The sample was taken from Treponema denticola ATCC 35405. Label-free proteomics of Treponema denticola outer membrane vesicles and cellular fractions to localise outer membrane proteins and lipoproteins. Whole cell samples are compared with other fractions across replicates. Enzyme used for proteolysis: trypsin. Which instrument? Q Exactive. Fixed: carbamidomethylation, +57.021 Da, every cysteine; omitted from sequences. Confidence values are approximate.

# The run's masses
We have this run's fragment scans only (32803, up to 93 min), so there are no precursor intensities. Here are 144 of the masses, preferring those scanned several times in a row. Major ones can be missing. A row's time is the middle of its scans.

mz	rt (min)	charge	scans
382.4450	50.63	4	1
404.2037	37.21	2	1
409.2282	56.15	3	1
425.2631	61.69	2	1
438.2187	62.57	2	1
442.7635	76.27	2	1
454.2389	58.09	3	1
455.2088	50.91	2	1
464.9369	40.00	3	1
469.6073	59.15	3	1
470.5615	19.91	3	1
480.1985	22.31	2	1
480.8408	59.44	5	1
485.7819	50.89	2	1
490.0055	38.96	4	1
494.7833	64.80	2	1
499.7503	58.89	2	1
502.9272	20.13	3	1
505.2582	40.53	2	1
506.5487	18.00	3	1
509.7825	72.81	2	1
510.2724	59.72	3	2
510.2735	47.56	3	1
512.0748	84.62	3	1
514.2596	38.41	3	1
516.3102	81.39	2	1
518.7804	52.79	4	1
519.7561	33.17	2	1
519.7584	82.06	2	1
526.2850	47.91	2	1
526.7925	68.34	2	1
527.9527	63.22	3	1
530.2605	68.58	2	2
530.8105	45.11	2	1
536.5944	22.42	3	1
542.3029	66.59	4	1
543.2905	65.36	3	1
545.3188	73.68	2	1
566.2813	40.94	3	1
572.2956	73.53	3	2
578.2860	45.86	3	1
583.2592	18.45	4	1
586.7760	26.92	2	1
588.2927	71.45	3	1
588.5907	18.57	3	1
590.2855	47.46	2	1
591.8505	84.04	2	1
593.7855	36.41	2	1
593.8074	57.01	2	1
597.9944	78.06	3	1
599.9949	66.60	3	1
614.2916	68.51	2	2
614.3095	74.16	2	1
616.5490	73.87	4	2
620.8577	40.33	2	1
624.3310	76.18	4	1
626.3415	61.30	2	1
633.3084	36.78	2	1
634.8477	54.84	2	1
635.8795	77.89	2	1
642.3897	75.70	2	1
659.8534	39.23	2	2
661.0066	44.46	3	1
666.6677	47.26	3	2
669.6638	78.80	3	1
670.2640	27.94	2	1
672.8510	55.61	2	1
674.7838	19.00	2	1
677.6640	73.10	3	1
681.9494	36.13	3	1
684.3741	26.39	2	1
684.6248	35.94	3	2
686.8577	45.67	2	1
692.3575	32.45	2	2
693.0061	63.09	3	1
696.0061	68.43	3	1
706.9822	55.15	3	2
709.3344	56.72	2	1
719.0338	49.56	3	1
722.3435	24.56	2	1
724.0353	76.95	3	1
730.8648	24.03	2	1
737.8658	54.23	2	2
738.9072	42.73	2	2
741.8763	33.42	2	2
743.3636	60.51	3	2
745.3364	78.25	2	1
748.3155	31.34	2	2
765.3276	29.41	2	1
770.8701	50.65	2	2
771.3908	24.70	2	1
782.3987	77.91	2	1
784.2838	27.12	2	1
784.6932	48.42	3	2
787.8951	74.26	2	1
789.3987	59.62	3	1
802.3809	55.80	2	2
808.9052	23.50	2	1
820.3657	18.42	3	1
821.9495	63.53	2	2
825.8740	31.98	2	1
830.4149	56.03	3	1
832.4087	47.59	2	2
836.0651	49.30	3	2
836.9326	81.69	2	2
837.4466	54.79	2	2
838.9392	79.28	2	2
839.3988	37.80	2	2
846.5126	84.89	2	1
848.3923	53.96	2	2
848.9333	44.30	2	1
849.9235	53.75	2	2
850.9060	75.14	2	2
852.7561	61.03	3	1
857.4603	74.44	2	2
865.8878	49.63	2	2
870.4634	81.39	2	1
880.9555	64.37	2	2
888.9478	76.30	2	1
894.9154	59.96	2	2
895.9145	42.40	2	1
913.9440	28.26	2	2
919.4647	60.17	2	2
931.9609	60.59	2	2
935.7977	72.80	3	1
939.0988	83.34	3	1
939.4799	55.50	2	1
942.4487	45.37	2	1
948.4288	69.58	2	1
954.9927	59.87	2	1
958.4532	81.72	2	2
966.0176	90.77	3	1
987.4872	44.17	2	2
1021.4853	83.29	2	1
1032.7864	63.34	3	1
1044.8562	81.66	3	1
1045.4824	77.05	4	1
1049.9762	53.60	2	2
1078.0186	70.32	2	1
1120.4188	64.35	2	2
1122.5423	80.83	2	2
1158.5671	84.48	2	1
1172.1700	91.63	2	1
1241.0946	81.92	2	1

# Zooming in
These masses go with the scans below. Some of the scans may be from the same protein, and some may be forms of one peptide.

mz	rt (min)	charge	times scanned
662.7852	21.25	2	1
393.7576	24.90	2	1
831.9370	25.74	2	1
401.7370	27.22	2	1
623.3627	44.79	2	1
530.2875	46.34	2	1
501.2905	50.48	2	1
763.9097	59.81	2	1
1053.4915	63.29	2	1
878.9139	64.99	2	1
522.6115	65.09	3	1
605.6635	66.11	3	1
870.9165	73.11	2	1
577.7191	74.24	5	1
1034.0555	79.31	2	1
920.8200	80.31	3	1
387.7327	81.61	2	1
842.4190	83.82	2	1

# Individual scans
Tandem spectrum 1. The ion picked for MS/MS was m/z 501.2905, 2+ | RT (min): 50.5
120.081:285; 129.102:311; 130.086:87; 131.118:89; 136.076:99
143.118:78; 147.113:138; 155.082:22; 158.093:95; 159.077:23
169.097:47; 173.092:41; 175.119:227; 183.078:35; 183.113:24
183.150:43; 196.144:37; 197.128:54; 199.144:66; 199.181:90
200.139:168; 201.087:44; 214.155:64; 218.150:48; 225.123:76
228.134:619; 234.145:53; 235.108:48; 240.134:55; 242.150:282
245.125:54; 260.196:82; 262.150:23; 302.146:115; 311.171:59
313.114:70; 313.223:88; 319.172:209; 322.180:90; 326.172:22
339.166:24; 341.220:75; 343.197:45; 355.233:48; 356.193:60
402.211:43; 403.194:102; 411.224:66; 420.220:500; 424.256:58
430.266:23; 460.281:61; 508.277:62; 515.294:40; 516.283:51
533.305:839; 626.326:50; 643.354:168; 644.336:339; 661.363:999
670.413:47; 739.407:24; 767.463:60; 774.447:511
First choice: GGIIQLTGSR (very high)
Interpreted peaks: 175.119 = y1; 262.150 = y2; 319.172 = y3; 420.220 = y4; 533.305 = y5; 661.363 = y6; 774.447 = y7; 228.134 = b3; 341.220 = b4; 158.093 = y1-NH3; 245.125 = y2-NH3; 302.146 = y3-NH3; 402.211 = y4-H2O; 403.194 = y4-NH3; 515.294 = y5-H2O; 516.283 = y5-NH3; 643.354 = y6-H2O; 644.336 = y6-NH3; 322.180 = y6-H2O^2+; 200.139 = a3; 313.223 = a4; 159.077 = internal TG; 214.155 = internal IQ-CO; 242.150 = internal IQ; 343.197 = internal QLT; 355.233 = internal IIQ

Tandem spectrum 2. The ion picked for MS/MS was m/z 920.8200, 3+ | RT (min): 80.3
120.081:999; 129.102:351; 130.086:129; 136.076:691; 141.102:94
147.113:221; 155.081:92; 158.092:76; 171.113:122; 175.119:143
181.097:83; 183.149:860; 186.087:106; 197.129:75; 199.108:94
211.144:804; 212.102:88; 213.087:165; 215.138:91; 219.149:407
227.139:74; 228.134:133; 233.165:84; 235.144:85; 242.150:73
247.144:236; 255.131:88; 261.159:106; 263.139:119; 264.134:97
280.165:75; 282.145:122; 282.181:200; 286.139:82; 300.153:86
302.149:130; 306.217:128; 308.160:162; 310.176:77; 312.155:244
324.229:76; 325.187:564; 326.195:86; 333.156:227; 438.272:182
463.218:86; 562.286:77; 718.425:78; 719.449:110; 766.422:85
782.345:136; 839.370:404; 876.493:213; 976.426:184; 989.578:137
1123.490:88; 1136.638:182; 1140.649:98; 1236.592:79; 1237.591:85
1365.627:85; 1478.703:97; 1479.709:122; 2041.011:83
First choice: LPINPIAPTTYVLELFHGPTCNYK with an M+2 precursor (very high)
Interpreted peaks: 147.113 = y1; 310.176 = y2; 782.345 = y6; 839.370 = y7; 976.426 = y8; 1123.490 = y9; 1236.592 = y10; 1365.627 = y11; 1478.703 = y12; 211.144 = b2; 324.229 = b3; 438.272 = b4; 719.449 = b7; 129.102 = y1-H2O; 130.086 = y1-NH3; 306.217 = b3-H2O; 183.149 = a2; 155.081 = internal GP; 171.113 = internal PT-CO; 181.097 = internal PT-H2O; 199.108 = internal PT; 212.102 = internal NP; 228.134 = internal IN; 233.165 = internal LF-CO; 235.144 = internal YV-CO; 261.159 = internal LF; 263.139 = internal YV; 282.145 = internal PTT-H2O; 282.181 = internal PIA; 300.153 = internal PTT; 325.187 = internal PIN; 463.218 = internal PTTY; 562.286 = internal PTTYV; 120.081 = imm. F; 136.076 = imm. Y; 1237.591 = y10 iso1; 1479.709 = y12 iso1

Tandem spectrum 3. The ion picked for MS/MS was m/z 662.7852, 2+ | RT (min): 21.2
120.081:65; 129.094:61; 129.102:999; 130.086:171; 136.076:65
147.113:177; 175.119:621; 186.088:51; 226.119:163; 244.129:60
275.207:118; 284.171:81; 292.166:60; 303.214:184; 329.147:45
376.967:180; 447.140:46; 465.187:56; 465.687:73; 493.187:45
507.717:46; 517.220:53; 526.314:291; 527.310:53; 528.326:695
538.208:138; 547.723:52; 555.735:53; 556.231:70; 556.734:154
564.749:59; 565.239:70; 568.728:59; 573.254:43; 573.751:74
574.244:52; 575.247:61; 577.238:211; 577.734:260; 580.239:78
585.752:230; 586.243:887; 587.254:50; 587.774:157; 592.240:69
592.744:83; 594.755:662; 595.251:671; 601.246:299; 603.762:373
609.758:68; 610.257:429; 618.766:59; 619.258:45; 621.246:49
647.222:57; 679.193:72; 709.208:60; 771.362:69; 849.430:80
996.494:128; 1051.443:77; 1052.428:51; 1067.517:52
First choice: not identified

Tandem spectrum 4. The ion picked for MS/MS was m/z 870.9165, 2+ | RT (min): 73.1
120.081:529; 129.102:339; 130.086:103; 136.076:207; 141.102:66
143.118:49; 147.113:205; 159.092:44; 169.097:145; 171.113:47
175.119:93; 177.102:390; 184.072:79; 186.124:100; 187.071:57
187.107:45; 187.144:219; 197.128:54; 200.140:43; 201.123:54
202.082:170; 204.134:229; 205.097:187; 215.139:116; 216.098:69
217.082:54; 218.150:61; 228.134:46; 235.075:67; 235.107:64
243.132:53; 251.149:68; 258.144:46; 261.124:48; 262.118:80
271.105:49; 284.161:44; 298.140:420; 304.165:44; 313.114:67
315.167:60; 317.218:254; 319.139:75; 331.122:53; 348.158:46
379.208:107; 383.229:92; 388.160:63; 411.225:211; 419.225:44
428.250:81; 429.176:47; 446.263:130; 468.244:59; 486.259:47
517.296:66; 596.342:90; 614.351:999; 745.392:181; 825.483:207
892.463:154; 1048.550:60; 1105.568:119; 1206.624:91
First choice: GFNSETGGVFMPAELGK (very high)
Interpreted peaks: 147.113 = y1; 204.134 = y2; 317.218 = y3; 446.263 = y4; 517.296 = y5; 614.351 = y6; 745.392 = y7; 892.463 = y8; 1048.550 = y10; 1105.568 = y11; 1206.624 = y12; 205.097 = b2; 319.139 = b3; 129.102 = y1-H2O; 130.086 = y1-NH3; 186.124 = y2-H2O; 187.107 = y2-NH3; 428.250 = y4-H2O; 596.342 = y6-H2O; 388.160 = b4-H2O; 177.102 = a2; 141.102 = internal PA-CO; 143.118 = internal LG-CO; 169.097 = internal PA; 171.113 = internal LG; 184.072 = internal NS-H2O; 202.082 = internal NS; 215.139 = internal EL-CO; 216.098 = internal TGG; 217.082 = internal SE; 243.132 = internal EL; 262.118 = internal FN; 298.140 = internal PAE; 304.165 = internal GVF; 313.114 = internal NSE-H2O; 315.167 = internal TGGV; 331.122 = internal NSE; 411.225 = internal PAEL; 468.244 = internal PAELG; 120.081 = imm. F

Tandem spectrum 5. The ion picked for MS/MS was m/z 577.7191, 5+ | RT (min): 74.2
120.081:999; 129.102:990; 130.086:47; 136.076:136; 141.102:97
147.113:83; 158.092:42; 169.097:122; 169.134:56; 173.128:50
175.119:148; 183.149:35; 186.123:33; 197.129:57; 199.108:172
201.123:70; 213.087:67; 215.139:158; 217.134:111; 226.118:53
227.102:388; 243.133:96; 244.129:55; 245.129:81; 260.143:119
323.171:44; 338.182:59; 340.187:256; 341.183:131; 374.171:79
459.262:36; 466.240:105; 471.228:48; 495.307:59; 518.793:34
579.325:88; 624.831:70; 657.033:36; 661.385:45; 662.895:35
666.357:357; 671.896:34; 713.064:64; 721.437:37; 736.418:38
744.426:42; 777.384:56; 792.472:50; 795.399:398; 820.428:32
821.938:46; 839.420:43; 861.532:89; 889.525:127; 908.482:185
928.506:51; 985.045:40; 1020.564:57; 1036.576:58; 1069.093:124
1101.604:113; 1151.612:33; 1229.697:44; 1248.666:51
First choice: FPEIMKPAIGRPPSLPDKLESLQYR with an M+2 precursor (very high)
Interpreted peaks: 175.119 = y1; 338.182 = y2; 466.240 = y3; 579.325 = y4; 666.357 = y5; 795.399 = y6; 908.482 = y7; 1036.576 = y8; 518.793 = y8^2+; 1151.612 = y9; 1248.666 = y10; 624.831 = y10^2+; 821.938 = y14^2+; 928.506 = y16^2+; 985.045 = y17^2+; 657.033 = y17^3+; 1020.564 = y18^2+; 1069.093 = y19^2+; 713.064 = y19^3+; 245.129 = b2; 374.171 = b3; 158.092 = y1-NH3; 777.384 = y6-H2O; 217.134 = a2; 141.102 = internal PA-CO; 169.097 = internal PA; 173.128 = internal SL-CO; 199.108 = internal PE-CO; 201.123 = internal SL; 213.087 = internal PD; 215.139 = internal EI-CO; 227.102 = internal PE; 243.133 = internal EI; 244.129 = internal DK; 260.143 = internal MK; 340.187 = internal PEI; 341.183 = internal PDK; 471.228 = internal PEIM; 495.307 = internal PAIGR; 120.081 = imm. F; 136.076 = imm. Y

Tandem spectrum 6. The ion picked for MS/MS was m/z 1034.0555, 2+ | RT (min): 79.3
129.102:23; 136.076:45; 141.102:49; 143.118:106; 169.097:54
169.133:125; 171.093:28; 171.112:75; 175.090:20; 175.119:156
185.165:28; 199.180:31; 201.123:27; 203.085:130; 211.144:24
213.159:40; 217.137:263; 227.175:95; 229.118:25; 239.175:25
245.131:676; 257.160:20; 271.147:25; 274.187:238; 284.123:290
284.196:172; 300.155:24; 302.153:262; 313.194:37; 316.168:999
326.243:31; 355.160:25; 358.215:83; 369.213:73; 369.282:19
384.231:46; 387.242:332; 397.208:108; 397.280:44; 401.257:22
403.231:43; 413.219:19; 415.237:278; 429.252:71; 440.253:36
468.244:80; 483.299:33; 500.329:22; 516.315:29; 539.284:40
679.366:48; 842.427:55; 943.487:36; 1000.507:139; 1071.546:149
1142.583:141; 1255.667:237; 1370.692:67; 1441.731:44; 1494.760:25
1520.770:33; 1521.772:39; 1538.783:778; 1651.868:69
First choice: LMAVIPADLAAGTYYIEVR with an M+1 precursor (very high)
Interpreted peaks: 175.119 = y1; 274.187 = y2; 403.231 = y3; 516.315 = y4; 943.487 = y7; 1000.507 = y8; 1071.546 = y9; 1142.583 = y10; 1255.667 = y11; 1370.692 = y12; 1441.731 = y13; 1538.783 = y14; 1651.868 = y15; 245.131 = b2; 316.168 = b3; 415.237 = b4; 257.160 = y2-NH3; 1520.770 = y14-H2O; 217.137 = a2; 387.242 = a4; 141.102 = internal PA-CO; 143.118 = internal AV-CO; 169.097 = internal PA; 171.112 = internal AV; 175.090 = internal MA-CO; 185.165 = internal VI-CO; 201.123 = internal DL-CO; 203.085 = internal MA; 211.144 = internal IP; 213.159 = internal VI; 229.118 = internal DL; 284.123 = internal PAD; 284.196 = internal AVI; 300.155 = internal ADL; 302.153 = internal MAV; 397.208 = internal IPAD; 468.244 = internal PADLA; 539.284 = internal PADLAA; 136.076 = imm. Y; 1521.772 = y14-H2O iso1

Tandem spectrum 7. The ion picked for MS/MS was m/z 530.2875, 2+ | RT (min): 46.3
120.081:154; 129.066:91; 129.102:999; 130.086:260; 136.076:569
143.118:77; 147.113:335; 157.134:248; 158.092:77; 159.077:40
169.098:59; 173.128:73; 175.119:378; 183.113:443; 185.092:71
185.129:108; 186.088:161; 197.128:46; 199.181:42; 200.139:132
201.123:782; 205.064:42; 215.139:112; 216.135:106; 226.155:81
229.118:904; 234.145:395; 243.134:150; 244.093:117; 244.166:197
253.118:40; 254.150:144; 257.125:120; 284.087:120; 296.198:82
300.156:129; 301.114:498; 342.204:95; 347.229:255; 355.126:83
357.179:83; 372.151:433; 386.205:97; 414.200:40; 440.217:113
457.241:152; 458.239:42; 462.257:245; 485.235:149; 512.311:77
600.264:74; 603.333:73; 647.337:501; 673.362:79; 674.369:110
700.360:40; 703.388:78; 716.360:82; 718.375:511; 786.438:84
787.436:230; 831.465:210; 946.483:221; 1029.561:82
First choice: IDLAGQDISK (very high)
Interpreted peaks: 147.113 = y1; 234.145 = y2; 347.229 = y3; 462.257 = y4; 647.337 = y6; 718.375 = y7; 831.465 = y8; 946.483 = y9; 229.118 = b2; 342.204 = b3; 129.102 = y1-H2O; 130.086 = y1-NH3; 216.135 = y2-H2O; 700.360 = y7-H2O; 201.123 = a2; 257.125 = internal AGQ; 300.156 = internal DLA; 301.114 = internal GQD; 357.179 = internal QDI; 372.151 = internal AGQD; 414.200 = internal GQDI

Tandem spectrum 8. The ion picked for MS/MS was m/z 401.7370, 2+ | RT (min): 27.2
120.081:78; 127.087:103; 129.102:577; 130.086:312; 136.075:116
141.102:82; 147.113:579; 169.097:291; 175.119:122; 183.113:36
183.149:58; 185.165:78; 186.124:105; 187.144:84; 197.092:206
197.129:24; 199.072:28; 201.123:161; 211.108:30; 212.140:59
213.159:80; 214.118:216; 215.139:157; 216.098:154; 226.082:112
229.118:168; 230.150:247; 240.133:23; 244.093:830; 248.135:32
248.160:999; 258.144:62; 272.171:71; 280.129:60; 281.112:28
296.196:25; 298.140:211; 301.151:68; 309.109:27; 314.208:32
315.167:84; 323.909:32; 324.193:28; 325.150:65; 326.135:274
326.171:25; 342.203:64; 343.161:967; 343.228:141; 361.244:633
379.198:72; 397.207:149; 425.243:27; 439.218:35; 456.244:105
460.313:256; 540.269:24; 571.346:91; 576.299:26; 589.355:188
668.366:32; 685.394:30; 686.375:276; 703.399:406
First choice: VNEVLTK (very high)
Interpreted peaks: 147.113 = y1; 248.160 = y2; 361.244 = y3; 460.313 = y4; 589.355 = y5; 703.399 = y6; 214.118 = b2; 343.161 = b3; 129.102 = y1-H2O; 130.086 = y1-NH3; 230.150 = y2-H2O; 571.346 = y5-H2O; 685.394 = y6-H2O; 686.375 = y6-NH3; 197.092 = b2-NH3; 325.150 = b3-H2O; 326.135 = b3-NH3; 186.124 = a2; 315.167 = a3; 185.165 = internal VL-CO; 187.144 = internal LT-CO; 197.129 = internal LT-H2O; 201.123 = internal EV-CO; 211.108 = internal EV-H2O; 213.159 = internal VL; 215.139 = internal LT; 216.098 = internal NE-CO; 226.082 = internal NE-H2O; 229.118 = internal EV; 244.093 = internal NE; 296.196 = internal VLT-H2O; 314.208 = internal VLT; 324.193 = internal EVL-H2O; 342.203 = internal EVL; 456.244 = internal NEVL

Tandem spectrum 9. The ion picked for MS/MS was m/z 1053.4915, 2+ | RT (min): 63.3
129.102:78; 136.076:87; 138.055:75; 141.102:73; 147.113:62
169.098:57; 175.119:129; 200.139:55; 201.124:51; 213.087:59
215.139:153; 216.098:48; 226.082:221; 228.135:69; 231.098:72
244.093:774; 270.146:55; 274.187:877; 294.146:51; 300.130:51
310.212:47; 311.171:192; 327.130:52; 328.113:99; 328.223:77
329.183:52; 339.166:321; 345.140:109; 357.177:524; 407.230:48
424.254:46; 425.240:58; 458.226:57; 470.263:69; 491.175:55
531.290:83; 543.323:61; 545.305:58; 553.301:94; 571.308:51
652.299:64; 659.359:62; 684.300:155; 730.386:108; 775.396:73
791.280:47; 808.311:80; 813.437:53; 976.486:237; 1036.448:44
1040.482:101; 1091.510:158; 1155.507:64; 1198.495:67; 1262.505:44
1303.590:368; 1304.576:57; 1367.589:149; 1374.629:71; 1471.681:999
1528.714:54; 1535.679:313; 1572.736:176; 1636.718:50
First choice: ENLLTPAPDDYM[Oxidation]AQAADVR (very high)
Interpreted peaks: 175.119 = y1; 274.187 = y2; 531.290 = y5; 730.386 = y7; 1040.482 = y9; 1155.507 = y10; 1367.589 = y12; 684.300 = y12^2+; 1535.679 = y14; 1636.718 = y15; 244.093 = b2; 357.177 = b3; 470.263 = b4; 571.308 = b5; 976.486 = y9-CH4SO; 1091.510 = y10-CH4SO; 1303.590 = y12-CH4SO; 652.299 = y12-CH4SO^2+; 1374.629 = y13-CH4SO; 1471.681 = y14-CH4SO; 1572.736 = y15-CH4SO; 226.082 = b2-H2O; 339.166 = b3-H2O; 553.301 = b5-H2O; 216.098 = a2; 329.183 = a3; 141.102 = internal PA-CO; 169.098 = internal PA; 200.139 = internal NL-CO; 213.087 = internal PD; 215.139 = internal LT; 228.135 = internal NL; 270.146 = internal TPA; 310.212 = internal LLT-H2O; 328.113 = internal PDD; 328.223 = internal LLT; 491.175 = internal PDDY; 136.076 = imm. Y

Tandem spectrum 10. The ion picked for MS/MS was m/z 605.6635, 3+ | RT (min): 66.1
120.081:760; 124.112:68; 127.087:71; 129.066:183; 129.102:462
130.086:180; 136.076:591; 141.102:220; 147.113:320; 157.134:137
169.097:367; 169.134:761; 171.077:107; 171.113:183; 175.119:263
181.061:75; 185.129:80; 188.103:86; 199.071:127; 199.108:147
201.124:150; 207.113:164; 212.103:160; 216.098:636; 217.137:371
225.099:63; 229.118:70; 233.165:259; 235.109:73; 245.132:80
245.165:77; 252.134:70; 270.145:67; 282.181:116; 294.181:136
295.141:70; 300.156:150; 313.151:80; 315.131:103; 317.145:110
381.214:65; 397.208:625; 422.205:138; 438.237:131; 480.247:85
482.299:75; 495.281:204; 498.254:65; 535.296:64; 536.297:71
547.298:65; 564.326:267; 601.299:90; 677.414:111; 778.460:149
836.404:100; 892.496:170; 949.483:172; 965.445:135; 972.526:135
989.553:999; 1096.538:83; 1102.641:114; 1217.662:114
First choice: TNTPALDIPNTINFKR (very high)
Interpreted peaks: 175.119 = y1; 564.326 = y4; 677.414 = y5; 778.460 = y6; 892.496 = y7; 989.553 = y8; 495.281 = y8^2+; 1102.641 = y9; 1217.662 = y10; 216.098 = b2; 317.145 = b3; 547.298 = y4-NH3; 381.214 = y6-NH3^2+; 438.237 = y7-NH3^2+; 972.526 = y8-NH3; 199.071 = b2-NH3; 188.103 = a2; 252.134 = internal TPA-H2O; 270.145 = internal TPA; 282.181 = internal PAL; 295.141 = internal NTP-H2O; 300.156 = internal ALD; 313.151 = internal NTP; 397.208 = internal PALD; 120.081 = imm. F

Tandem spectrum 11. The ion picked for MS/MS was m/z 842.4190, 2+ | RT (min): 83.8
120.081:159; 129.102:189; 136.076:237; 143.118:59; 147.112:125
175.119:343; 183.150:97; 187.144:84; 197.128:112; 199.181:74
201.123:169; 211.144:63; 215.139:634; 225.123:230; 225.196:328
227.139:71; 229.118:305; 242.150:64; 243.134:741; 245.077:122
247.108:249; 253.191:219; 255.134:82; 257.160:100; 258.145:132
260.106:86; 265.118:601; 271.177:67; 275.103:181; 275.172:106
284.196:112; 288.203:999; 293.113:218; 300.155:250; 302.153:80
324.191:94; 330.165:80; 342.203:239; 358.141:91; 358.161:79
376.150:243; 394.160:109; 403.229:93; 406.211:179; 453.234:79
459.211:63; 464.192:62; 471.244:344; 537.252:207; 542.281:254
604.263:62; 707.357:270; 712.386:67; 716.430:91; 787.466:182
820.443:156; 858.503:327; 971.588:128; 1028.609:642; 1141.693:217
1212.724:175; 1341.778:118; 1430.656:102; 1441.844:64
First choice: [Acetyl]-SYTLDEIIGLMMQK (high)
Interpreted peaks: 147.112 = y1; 275.172 = y2; 406.211 = y3; 537.252 = y4; 707.357 = y6; 820.443 = y7; 293.113 = b2; 394.160 = b3; 129.102 = y1-H2O; 257.160 = y2-H2O; 258.145 = y2-NH3; 275.103 = b2-H2O; 376.150 = b3-H2O; 604.263 = b5-H2O; 265.118 = a2; 284.196 = internal IIG; 302.153 = internal GLM; 330.165 = internal TLD; 358.161 = internal LDE; 459.211 = internal TLDE; 471.244 = internal LDEI; 136.076 = imm. Y

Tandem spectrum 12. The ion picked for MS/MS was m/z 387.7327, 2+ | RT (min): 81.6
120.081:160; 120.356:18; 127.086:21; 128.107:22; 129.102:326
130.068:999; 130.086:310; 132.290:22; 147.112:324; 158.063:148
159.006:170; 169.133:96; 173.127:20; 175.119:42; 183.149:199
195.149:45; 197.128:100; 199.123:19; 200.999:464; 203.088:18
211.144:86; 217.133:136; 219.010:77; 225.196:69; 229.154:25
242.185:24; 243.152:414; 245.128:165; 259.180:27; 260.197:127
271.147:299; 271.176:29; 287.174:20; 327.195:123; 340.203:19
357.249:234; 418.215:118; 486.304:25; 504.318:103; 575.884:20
First choice: unknown

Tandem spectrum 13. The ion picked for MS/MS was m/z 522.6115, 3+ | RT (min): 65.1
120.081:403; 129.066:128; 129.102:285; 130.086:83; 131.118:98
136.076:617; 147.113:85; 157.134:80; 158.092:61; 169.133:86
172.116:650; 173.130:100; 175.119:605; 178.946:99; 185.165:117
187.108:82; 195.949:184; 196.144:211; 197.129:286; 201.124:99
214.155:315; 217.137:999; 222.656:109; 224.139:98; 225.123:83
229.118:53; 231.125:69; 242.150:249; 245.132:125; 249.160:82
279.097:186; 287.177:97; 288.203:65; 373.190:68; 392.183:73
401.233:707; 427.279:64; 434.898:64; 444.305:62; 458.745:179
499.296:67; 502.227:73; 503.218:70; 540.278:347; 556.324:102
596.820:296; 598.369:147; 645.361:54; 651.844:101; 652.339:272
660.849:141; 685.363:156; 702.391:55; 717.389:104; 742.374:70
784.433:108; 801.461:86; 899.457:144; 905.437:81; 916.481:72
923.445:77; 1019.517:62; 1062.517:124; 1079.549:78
First choice: MLQIYDVEELRR with an M+1 precursor (very high)
Interpreted peaks: 175.119 = y1; 444.305 = y3; 222.656 = y3^2+; 287.177 = y4^2+; 702.391 = y5; 801.461 = y6; 401.233 = y6^2+; 916.481 = y7; 458.745 = y7^2+; 1079.549 = y8; 540.278 = y8^2+; 596.820 = y9^2+; 660.849 = y10^2+; 717.389 = y11^2+; 245.132 = b2; 373.190 = b3; 158.092 = y1-NH3; 427.279 = y3-NH3; 556.324 = y4-NH3; 685.363 = y5-NH3; 784.433 = y6-NH3; 899.457 = y7-NH3; 1062.517 = y8-NH3; 651.844 = y10-H2O^2+; 652.339 = y10-NH3^2+; 217.137 = a2; 201.124 = internal VE-CO; 214.155 = internal LQ-CO; 229.118 = internal VE; 242.150 = internal LQ; 279.097 = internal YD; 392.183 = internal IYD; 136.076 = imm. Y

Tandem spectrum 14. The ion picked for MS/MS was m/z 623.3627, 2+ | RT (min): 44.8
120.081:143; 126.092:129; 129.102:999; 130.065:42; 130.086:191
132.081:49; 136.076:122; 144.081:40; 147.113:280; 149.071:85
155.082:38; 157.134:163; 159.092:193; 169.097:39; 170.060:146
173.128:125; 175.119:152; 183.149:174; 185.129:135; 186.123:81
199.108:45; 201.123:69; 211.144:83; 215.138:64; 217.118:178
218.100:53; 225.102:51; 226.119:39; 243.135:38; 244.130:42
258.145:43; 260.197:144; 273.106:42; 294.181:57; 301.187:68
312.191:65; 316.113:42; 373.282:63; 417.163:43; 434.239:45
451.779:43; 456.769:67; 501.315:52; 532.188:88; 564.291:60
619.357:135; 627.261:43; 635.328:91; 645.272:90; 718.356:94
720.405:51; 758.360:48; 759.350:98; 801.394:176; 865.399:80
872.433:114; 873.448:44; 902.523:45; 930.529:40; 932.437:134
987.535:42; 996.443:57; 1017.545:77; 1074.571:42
First choice: KGTFGKPLTVTP (high) or KVDTGEEIILK with an M+1 precursor (very low)
Different peptides fit this precursor.
Interpreted peaks for the first candidate: 217.118 = y2; 186.123 = b2; 434.239 = b4; 619.357 = b6; 199.108 = y2-H2O; 169.097 = b2-NH3; 456.769 = b9-H2O^2+; 120.081 = imm. F

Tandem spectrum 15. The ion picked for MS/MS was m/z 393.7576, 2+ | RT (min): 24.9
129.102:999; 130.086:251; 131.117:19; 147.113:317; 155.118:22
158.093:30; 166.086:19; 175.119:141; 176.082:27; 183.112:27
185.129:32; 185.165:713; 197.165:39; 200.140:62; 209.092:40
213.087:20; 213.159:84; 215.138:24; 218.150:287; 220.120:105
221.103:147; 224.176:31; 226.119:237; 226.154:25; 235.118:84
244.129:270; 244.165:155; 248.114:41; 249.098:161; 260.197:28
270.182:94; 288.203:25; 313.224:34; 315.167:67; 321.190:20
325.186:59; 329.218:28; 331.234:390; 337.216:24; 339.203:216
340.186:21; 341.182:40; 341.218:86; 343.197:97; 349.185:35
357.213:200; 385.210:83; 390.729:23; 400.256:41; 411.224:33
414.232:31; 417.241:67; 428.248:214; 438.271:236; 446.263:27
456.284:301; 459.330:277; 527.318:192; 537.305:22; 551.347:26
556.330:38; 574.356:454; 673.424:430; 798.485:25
First choice: IVDKLAK (high)
Interpreted peaks: 147.113 = y1; 218.150 = y2; 331.234 = y3; 459.330 = y4; 574.356 = y5; 673.424 = y6; 337.216 = y6^2+; 213.159 = b2; 456.284 = b4; 129.102 = y1-H2O; 130.086 = y1-NH3; 200.140 = y2-H2O; 313.224 = y3-H2O; 438.271 = b4-H2O; 185.165 = a2; 185.129 = internal LA; 244.129 = internal DK; 343.197 = internal VDK; 357.213 = internal DKL; 428.248 = internal DKLA

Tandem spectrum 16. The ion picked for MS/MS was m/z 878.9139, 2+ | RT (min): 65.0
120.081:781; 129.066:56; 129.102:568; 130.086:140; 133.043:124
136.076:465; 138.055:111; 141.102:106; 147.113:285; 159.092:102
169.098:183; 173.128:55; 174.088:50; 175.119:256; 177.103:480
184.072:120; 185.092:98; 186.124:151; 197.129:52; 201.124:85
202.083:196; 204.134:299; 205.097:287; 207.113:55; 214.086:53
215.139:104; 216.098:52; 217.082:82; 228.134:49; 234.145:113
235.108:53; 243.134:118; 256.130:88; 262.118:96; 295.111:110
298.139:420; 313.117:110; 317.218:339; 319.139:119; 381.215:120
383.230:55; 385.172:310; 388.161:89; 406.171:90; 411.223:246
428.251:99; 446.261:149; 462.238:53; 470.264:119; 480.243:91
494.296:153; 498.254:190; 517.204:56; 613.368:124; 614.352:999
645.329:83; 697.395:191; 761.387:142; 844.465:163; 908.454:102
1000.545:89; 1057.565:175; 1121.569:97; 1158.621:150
Against scan 4, the neutral mass is about 15.99 Da heavier. Recurring here: scan 4's b2, b3, y1, y2, y3, y4 and y6. Shifted by that mass: that scan's y7 to 761.387, y8 to 908.454, y11 to 1121.569.
First choice: GFNSETGGVFM[Oxidation]PAELGK (very high)
Interpreted peaks: 147.113 = y1; 204.134 = y2; 317.218 = y3; 446.261 = y4; 614.352 = y6; 761.387 = y7; 908.454 = y8; 1121.569 = y11; 205.097 = b2; 319.139 = b3; 406.171 = b4; 129.102 = y1-H2O; 130.086 = y1-NH3; 186.124 = y2-H2O; 428.251 = y4-H2O; 1000.545 = y10-CH4SO; 1057.565 = y11-CH4SO; 1158.621 = y12-CH4SO; 388.161 = b4-H2O; 517.204 = b5-H2O; 177.103 = a2; 141.102 = internal PA-CO; 169.098 = internal PA; 174.088 = internal NS-CO; 184.072 = internal NS-H2O; 202.083 = internal NS; 215.139 = internal EL-CO; 216.098 = internal TGG; 217.082 = internal SE; 243.134 = internal EL; 262.118 = internal FN; 295.111 = internal FM[Oxidation]; 298.139 = internal PAE; 411.223 = internal PAEL; 120.081 = imm. F

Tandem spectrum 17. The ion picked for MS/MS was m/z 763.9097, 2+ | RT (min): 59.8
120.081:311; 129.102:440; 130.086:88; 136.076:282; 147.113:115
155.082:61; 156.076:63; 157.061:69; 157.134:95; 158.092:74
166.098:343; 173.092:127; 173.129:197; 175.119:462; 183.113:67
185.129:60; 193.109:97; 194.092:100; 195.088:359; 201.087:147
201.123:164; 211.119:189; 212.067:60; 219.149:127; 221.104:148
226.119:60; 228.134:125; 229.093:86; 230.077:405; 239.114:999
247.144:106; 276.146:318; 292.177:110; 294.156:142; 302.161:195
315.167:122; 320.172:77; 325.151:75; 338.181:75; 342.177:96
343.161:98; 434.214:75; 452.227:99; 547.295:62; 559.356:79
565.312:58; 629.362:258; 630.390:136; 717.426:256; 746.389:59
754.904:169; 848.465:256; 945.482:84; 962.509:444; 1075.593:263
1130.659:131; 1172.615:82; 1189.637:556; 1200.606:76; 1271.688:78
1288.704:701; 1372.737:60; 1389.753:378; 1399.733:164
First choice: HTVNLNMSAGTLLR (very high)
Interpreted peaks: 175.119 = y1; 559.356 = y5; 630.390 = y6; 717.426 = y7; 848.465 = y8; 962.509 = y9; 1075.593 = y10; 1189.637 = y11; 1288.704 = y12; 1389.753 = y13; 239.114 = b2; 338.181 = b3; 452.227 = b4; 565.312 = b5; 158.092 = y1-NH3; 945.482 = y9-NH3; 1172.615 = y11-NH3; 1271.688 = y12-NH3; 1372.737 = y13-NH3; 221.104 = b2-H2O; 320.172 = b3-H2O; 434.214 = b4-H2O; 547.295 = b5-H2O; 211.119 = a2; 754.904 = parent-H2O^2+; 173.129 = internal TV-CO; 183.113 = internal TV-H2O; 201.123 = internal TV; 228.134 = internal NL; 315.167 = internal TVN; 342.177 = internal NLN

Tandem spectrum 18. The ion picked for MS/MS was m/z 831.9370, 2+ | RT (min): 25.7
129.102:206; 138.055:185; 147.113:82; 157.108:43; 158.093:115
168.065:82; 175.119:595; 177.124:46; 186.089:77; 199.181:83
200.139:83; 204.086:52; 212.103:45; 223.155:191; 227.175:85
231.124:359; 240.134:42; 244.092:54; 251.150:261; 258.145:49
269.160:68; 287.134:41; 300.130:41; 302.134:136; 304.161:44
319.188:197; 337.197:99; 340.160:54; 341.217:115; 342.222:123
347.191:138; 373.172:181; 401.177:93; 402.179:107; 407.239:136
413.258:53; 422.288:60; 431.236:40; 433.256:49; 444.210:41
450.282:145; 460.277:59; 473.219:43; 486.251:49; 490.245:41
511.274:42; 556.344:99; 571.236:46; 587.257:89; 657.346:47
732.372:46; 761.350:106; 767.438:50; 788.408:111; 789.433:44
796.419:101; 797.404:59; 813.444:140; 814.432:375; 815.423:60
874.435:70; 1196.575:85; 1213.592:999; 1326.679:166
First choice: AKHLPNQLSGGEQQR (very high)
Interpreted peaks: 175.119 = y1; 431.236 = y3; 761.350 = y7; 874.435 = y8; 1213.592 = y11; 1326.679 = y12; 732.372 = y13^2+; 796.419 = y14^2+; 200.139 = b2; 337.197 = b3; 450.282 = b4; 789.433 = b7; 157.108 = y1-H2O; 158.093 = y1-NH3; 1196.575 = y11-NH3; 319.188 = b3-H2O; 433.256 = b4-NH3; 422.288 = a4; 240.134 = internal LSG-H2O; 244.092 = internal GGE; 258.145 = internal LSG; 340.160 = internal PNQ

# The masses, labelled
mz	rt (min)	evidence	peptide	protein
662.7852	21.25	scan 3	no label	-
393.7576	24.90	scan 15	IVDKLAK	-
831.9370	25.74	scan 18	AKHLPNQLSGGEQQR	ABC transporter, ATP-binding protein, putative (Q73MJ2)
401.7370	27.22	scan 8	VNEVLTK	Uncharacterized protein (Q73NA8)
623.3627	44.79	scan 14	KGTFGKPLTVTP	Uncharacterized protein (Q73NA8)
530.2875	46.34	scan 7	IDLAGQDISK	ABC transporter, ATP-binding protein, putative (Q73MJ2)
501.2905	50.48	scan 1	GGIIQLTGSR	Uncharacterized protein (Q73NA8)
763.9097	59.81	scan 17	HTVNLNMSAGTLLR	Uncharacterized protein (Q73NA8)
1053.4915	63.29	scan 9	ENLLTPAPDDYM[Oxidation]AQAADVR	Uncharacterized protein (Q73NA8)
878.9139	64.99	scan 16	GFNSETGGVFM[Oxidation]PAELGK	Threonine synthase, putative (Q73KM5)
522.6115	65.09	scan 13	MLQIYDVEELRR with an M+1 precursor	Threonine synthase, putative (Q73KM5)
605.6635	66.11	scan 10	TNTPALDIPNTINFKR	Threonine synthase, putative (Q73KM5)
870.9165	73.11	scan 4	GFNSETGGVFMPAELGK	Threonine synthase, putative (Q73KM5)
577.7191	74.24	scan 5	FPEIMKPAIGRPPSLPDKLESLQYR with an M+2 precursor	Threonine synthase, putative (Q73KM5)
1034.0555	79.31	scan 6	LMAVIPADLAAGTYYIEVR with an M+1 precursor	Uncharacterized protein (Q73NA8)
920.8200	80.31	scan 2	LPINPIAPTTYVLELFHGPTCNYK with an M+2 precursor	Threonine synthase, putative (Q73KM5)
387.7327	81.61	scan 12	no label	-
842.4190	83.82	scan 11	[Acetyl]-SYTLDEIIGLMMQK	Uncharacterized protein (Q73NA8)

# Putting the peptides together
- Scans 1, 6, 8, 9, 11, 14 and 17: 7 peptides of Uncharacterized protein (TDE_1247, Q73NA8). These scans cover residues 8-40, 97-110, 141-157, 196-214 and 229-240 of its 240 residues.
- Scans 2, 4, 5, 10, 13 and 16: 5 peptides of Threonine synthase, putative (TDE_2192, Q73KM5). These scans cover residues 22-38, 85-108, 306-333 and 427-451 of its 472 residues.
- Scans 7 and 18: 2 peptides of ABC transporter, ATP-binding protein, putative (TDE_1516, Q73MJ2). These scans cover residues 60-69 and 130-144 of its 230 residues.